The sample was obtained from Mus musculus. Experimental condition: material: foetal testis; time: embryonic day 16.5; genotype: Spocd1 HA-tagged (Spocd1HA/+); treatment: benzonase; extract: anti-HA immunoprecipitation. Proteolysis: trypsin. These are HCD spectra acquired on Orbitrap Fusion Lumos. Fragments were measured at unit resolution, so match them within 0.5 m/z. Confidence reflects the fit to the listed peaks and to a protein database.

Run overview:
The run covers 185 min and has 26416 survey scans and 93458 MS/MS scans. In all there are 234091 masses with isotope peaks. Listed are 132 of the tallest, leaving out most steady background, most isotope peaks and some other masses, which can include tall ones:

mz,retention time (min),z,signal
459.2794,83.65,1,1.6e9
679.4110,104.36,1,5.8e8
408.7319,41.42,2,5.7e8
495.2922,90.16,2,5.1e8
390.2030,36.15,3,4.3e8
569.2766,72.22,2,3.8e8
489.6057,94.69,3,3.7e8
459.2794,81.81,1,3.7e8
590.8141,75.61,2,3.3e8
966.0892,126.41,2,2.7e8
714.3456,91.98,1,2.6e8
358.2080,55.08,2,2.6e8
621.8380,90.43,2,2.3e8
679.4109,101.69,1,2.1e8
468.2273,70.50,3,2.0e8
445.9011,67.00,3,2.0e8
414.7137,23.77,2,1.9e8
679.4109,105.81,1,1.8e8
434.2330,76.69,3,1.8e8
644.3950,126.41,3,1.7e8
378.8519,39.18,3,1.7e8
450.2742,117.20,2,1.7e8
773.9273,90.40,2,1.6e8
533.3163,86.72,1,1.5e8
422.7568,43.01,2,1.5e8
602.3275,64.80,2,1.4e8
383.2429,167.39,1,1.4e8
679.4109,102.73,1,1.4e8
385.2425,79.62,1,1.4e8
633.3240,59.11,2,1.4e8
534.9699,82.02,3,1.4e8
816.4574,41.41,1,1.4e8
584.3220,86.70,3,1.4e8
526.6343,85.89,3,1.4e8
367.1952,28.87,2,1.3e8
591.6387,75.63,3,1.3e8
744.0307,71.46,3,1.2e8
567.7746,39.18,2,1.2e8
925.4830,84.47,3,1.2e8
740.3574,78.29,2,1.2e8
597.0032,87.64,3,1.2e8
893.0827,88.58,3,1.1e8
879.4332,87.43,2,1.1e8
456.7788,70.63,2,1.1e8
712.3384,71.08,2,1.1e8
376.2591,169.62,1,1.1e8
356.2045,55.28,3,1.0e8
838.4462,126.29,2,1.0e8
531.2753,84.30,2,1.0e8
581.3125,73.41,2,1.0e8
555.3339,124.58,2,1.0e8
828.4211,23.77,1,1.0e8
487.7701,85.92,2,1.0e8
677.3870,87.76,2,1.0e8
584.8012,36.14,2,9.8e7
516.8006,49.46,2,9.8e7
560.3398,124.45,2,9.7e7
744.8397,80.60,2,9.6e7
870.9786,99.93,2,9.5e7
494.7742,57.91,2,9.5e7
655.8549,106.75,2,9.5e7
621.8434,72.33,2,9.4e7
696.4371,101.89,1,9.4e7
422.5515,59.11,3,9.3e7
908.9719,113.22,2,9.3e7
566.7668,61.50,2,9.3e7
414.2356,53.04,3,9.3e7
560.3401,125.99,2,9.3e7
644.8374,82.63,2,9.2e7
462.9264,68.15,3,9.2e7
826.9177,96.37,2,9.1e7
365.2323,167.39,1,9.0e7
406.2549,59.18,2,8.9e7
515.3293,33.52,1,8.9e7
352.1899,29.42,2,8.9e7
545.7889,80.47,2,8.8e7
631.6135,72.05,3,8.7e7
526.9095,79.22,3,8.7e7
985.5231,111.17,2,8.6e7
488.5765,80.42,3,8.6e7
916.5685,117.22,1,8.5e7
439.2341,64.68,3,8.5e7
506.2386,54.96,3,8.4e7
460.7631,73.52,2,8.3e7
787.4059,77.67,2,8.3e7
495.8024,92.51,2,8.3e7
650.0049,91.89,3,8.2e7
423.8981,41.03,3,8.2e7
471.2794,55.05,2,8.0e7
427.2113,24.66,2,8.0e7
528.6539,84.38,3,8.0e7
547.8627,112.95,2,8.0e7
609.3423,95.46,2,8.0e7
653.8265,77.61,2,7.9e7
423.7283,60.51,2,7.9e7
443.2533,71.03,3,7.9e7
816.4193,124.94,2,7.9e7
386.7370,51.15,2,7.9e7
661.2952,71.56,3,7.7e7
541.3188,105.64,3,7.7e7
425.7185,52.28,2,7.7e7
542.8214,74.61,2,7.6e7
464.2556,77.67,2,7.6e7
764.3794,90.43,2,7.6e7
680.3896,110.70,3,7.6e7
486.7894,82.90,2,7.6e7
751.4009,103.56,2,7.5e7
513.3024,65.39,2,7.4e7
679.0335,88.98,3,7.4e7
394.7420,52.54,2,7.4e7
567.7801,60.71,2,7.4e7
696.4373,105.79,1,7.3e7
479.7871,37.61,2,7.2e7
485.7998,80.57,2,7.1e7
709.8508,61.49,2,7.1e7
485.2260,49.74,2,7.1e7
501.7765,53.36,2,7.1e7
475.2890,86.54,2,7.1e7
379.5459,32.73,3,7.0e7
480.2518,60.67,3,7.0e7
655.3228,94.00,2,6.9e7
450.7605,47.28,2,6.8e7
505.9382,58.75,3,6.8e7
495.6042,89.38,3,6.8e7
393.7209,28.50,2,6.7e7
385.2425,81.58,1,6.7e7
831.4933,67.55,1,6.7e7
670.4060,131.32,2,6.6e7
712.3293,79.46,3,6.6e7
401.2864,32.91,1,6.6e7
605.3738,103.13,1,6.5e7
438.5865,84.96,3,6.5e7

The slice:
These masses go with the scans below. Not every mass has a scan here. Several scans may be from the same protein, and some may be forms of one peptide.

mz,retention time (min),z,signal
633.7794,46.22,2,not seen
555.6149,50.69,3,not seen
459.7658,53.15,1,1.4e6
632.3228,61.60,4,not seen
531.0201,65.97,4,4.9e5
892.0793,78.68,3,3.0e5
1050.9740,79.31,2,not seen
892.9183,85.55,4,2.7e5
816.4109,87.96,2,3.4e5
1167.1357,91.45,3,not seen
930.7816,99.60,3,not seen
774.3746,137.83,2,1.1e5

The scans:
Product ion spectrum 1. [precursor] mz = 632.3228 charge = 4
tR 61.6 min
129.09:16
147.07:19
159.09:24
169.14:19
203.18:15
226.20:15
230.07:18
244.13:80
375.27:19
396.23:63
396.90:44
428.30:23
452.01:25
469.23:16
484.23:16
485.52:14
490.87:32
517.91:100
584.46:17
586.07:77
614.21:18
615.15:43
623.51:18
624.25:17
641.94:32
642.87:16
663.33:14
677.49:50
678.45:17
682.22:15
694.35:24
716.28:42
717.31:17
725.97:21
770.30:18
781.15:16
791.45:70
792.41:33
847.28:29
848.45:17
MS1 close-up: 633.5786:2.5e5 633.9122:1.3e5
What each peak is:
y2 244.13
y7 791.45
y7 2+ 396.23
y7 M+1 792.41
a2 159.09
y6 694.35
b14-H2O 2+ 725.97
y1 147.07
b15 2+ 770.30
b5 484.23
y1-H2O 129.09
y4 469.23
Ranking:
1) DAPAESVAYHAQNNAPVPPKPQPK - good
Protein: Activity-dependent neuroprotector homeobox protein (Adnp, Q9Z103)

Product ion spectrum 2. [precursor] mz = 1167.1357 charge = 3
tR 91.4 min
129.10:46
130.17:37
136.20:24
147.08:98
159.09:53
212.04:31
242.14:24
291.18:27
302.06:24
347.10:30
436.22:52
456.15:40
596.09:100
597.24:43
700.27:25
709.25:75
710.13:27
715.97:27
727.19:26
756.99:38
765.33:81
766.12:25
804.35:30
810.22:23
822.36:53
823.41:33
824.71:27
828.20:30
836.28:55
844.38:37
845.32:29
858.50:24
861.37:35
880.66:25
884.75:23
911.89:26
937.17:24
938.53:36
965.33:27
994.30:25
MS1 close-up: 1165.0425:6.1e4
What each peak is:
y4 596.09
y1 147.08
b15 2+ 765.33
y5 709.25
y6 822.36
imm. W 159.09
y3 436.22
y1-H2O 129.10
y4 M+1 597.24
b9 844.38
b17 2+ 938.53
y6 M+1 823.41
b18-NH3 2+ or b18-H2O 2+ 965.33
y5 M+1 710.13
y12 2+ 727.19
y8 994.30
b16 2+ 858.50
Ranking:
1) IGGDGNSKDDDPNEDWC[+57.0215]AVC[+57.0215]QNGGDLLC[+57.0215]C[+57.0215]EK selected as M+1 - good
Protein: E3 ubiquitin-protein ligase TRIM33 (Trim33, Q99PP7)

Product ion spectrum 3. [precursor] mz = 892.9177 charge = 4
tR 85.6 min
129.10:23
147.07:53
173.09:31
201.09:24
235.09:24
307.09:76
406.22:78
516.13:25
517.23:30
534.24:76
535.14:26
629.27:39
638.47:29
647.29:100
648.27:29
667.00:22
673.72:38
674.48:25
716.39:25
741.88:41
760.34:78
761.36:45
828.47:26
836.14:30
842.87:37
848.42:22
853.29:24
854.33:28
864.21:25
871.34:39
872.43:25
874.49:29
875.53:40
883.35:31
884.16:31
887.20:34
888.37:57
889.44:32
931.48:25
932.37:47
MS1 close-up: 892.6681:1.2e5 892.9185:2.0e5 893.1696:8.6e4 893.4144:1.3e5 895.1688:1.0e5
What each peak is:
y5 647.29
y3 406.22
y6 760.34
y2 307.09
y4 534.24
y1 147.07
y6 M+1 761.36
y5-H2O 629.27
a2 173.09
y4-NH3 517.23
y5 M+1 648.27
y11 2+ 638.47
y4 M+1 535.14
y4-H2O 516.13
b8 864.21
b2 201.09
y1-H2O 129.10
Ranking:
1) EASGNEEFKDEIVNDRDSSAVGNDTQLIQVC[+57.0215]K selected as M+1 - good
Protein: Telomerase-binding protein EST1A (Smg6, P61406)

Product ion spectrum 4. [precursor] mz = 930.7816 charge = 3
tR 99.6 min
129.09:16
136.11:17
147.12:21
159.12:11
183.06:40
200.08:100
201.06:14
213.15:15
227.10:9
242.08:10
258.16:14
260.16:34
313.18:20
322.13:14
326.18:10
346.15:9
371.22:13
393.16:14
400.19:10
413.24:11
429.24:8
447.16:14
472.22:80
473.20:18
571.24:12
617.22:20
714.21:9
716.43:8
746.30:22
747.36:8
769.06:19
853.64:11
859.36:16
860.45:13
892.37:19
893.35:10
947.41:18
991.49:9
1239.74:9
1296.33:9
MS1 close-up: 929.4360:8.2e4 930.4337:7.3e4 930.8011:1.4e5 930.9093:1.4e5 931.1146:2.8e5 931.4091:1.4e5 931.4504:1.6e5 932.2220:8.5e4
What each peak is:
b2 200.08
y4 472.22
b2-NH3 183.06
y2 260.16
y1 147.12
b3 313.18
y8 892.37
y20 3+ 769.06
y4 M+1 473.20
y1-H2O 129.09
y5 571.24
y15 2+ 853.64
y2-H2O 242.08
b4 400.19
y8 M+1 893.35
y9 991.49
y23 2+ 1296.33
y22 2+ 1239.74
Ranking:
1) AQLSSPEDQEDQDDIKVSSFVPDLK - good
Protein: Telomerase-binding protein EST1A (Smg6, P61406)

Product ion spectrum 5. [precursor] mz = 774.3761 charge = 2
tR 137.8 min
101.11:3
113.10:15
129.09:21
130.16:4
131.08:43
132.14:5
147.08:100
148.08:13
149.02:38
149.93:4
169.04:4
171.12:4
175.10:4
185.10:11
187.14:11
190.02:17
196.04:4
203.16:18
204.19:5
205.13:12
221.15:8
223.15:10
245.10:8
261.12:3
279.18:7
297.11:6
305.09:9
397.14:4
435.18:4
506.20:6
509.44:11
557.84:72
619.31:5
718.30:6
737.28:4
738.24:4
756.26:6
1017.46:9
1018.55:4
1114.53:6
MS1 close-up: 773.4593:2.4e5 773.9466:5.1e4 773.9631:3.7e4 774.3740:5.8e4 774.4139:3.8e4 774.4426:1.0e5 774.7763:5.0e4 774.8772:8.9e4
What each peak is:
y10 2+ 557.84
b1 190.02
y9 2+ 509.44
y9 1017.46
b2 305.09
y10 1114.53
y4 506.20
y6 718.30
y5 619.31
y1 175.10
y9 M+1 1018.55
y3 435.18
Ranking:
1) [+42.0106]-M[+15.9949]DEPPSDVLAFLR - firm
Protein: Surfeit locus protein 2 (Surf2, P09926)

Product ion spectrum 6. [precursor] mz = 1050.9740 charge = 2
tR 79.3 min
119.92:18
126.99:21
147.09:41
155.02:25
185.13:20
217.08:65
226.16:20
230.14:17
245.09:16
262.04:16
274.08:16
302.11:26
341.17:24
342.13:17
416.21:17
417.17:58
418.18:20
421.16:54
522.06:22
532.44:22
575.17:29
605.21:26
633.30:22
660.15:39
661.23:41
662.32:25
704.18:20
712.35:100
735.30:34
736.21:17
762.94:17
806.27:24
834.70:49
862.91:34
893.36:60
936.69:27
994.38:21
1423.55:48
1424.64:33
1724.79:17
What each peak is:
y14 2+ 712.35
y8 893.36
b4-NH3 417.17
y16 2+ 834.70
y14 1423.55
b6-NH3 661.23
b6-H2O 660.15
y6 735.30
y17 2+ 862.91
y14 M+1 1424.64
y5 575.17
y18 2+ 936.69
y7 806.27
y9 994.38
b4-NH3 M+1 418.18
imm. F 119.92
y17 1724.79
b4-H2O 416.21
y6 M+1 736.21
b2 230.14
Ranking:
1) QTFGPFPSSSATSAC[+57.0215]NATNR - firm
Protein: Activating signal cointegrator 1 complex subunit 3 (Ascc3, E9PZJ8)

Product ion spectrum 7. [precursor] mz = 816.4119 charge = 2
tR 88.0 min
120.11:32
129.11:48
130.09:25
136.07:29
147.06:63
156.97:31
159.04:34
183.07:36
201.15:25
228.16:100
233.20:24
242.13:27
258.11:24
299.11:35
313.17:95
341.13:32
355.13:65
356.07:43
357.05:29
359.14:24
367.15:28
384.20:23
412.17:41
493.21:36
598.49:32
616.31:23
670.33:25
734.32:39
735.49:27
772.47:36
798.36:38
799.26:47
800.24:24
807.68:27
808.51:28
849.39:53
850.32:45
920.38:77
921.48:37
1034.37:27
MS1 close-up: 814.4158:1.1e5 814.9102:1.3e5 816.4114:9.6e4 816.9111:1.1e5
What each peak is:
b3 228.16
a4 313.17
y9 920.38
y8 849.39
a2 129.11
b5 412.17
y7 734.32
y9 M+1 921.48
y5 493.21
imm. W 159.04
b4 341.13
b2 156.97
y10 1034.37
precursor-H2O 2+ 807.68
a5 384.20
Ranking:
1) VGALAWNADQLSSGSR - firm
Protein: Fizzy-related protein homolog (Fzr1, Q9R1K5)

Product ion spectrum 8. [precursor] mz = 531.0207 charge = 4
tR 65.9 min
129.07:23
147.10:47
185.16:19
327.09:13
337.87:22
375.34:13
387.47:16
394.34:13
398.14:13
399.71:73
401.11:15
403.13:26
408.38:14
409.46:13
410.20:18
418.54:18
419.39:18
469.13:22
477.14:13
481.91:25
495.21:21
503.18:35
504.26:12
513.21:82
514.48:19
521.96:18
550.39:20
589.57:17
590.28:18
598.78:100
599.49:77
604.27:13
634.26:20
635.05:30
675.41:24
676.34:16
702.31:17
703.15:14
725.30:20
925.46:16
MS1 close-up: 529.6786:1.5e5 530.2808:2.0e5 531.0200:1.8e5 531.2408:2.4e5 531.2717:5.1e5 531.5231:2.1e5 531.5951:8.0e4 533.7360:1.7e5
What each peak is:
y11 2+ or b12 2+ 598.78
y11 3+ 399.71
y1 147.10
b10-H2O 2+ or b10-NH3 2+ 503.18
y1-H2O 129.07
b4 469.13
y6 725.30
y12 2+ 634.26
y10 2+ 550.39
y8 or b9 925.46
b3 398.14
Ranking:
1) IFHAPNSSAPSSSLSTFKDK - firm
Protein: Activity-dependent neuroprotector homeobox protein (Adnp, Q9Z103)

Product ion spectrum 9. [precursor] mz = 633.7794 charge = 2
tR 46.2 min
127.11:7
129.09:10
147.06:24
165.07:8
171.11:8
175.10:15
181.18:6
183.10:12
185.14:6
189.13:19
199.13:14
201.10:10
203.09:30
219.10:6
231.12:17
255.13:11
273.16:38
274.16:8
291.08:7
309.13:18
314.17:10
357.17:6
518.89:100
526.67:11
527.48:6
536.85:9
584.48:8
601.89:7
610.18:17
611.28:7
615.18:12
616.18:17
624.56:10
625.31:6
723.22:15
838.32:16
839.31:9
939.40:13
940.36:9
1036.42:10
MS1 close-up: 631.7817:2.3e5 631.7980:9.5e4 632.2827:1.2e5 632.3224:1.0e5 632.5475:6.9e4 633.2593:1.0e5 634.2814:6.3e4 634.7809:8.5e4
What each peak is:
y9 2+ 518.89
a2 203.09
y1 147.06
y5 610.18
b2 231.12
y7 838.32
y6 723.22
y8 939.40
y1-H2O 129.09
y9 1036.42
precursor-H2O 2+ 624.56
y8 M+1 940.36
y7 M+1 839.31
y5 M+1 611.28
Ranking:
1) TEPTDISESC[+57.0215]K - firm
Protein: E3 ubiquitin-protein ligase TRIM33 (Trim33, Q99PP7)

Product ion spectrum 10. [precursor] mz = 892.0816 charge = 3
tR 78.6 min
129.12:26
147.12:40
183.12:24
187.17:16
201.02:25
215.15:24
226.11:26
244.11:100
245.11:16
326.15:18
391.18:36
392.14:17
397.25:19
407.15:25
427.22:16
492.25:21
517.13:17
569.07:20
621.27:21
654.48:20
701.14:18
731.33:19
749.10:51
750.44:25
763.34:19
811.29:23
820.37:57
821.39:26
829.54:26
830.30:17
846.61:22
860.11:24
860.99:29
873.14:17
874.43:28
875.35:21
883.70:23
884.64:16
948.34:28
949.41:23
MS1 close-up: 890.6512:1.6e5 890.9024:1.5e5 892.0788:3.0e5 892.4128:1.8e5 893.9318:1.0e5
What each peak is:
y2 244.11
y7 820.37
y1 147.12
y3 391.18
y8 948.34
y1-H2O 129.12
y2-H2O 226.11
y7 M+1 821.39
a2 215.15
b7-H2O or b15-H2O 2+ 811.29
y5 621.27
y4 492.25
b12-H2O 2+ 654.48
y6-H2O 731.33
b14 2+ 763.34
b6 701.14
b4-H2O 427.22
Ranking:
1) ELDSQQQNGPIDAENSQAQETFPK - good
Protein: Telomerase-binding protein EST1A (Smg6, P61406)

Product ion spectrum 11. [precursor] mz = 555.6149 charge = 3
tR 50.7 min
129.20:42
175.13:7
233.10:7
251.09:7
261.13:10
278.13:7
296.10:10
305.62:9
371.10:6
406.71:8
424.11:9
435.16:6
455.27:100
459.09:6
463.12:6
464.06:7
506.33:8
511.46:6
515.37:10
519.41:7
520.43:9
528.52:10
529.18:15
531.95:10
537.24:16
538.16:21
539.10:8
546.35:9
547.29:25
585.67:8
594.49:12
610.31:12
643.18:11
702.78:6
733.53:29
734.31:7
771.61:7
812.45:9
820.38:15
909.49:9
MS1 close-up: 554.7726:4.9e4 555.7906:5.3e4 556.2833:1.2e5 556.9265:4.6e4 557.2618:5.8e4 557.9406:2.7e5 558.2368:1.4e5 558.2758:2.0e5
What each peak is:
y12 2+ 733.53
y9 2+ 529.18
y10 2+ 594.49
y5 643.18
y13 3+ 531.95
b5 2+ 305.62
y1 175.13
y6 771.61
Ranking:
1) AKDYMPTSKEEPIR - good
Protein: Telomerase-binding protein EST1A (Smg6, P61406)

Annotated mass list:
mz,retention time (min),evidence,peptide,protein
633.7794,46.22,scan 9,TEPTDISESC[+57.0215]K,Trim33
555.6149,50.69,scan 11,AKDYMPTSKEEPIR,Smg6
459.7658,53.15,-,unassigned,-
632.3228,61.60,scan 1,DAPAESVAYHAQNNAPVPPKPQPK,Adnp
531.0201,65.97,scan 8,IFHAPNSSAPSSSLSTFKDK,Adnp
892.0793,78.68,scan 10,ELDSQQQNGPIDAENSQAQETFPK,Smg6
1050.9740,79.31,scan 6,QTFGPFPSSSATSAC[+57.0215]NATNR,Ascc3
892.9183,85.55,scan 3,EASGNEEFKDEIVNDRDSSAVGNDTQLIQVC[+57.0215]K selected as M+1,Smg6
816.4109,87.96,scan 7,VGALAWNADQLSSGSR,Fzr1
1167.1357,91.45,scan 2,IGGDGNSKDDDPNEDWC[+57.0215]AVC[+57.0215]QNGGDLLC[+57.0215]C[+57.0215]EK selected as M+1,Trim33
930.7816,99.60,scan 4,AQLSSPEDQEDQDDIKVSSFVPDLK,Smg6
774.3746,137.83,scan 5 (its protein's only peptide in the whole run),[+42.0106]-M[+15.9949]DEPPSDVLAFLR,Surf2 (rests on one peptide)

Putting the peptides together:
- Scans 1 and 8: 2 peptides of Activity-dependent neuroprotector homeobox protein (Adnp, Q9Z103). These scans cover residues 127-146 and 572-595 of its 1108 residues.
- Scans 2 and 9: 2 peptides of E3 ubiquitin-protein ligase TRIM33 (Trim33, Q99PP7). These scans cover residues 855-865 and 889-919 of its 1142 residues.
- Scans 3, 4, 10 and 11: 4 peptides of Telomerase-binding protein EST1A (Smg6, P61406). These scans cover residues 67-122, 995-1019 and 1367-1380 of its 1418 residues.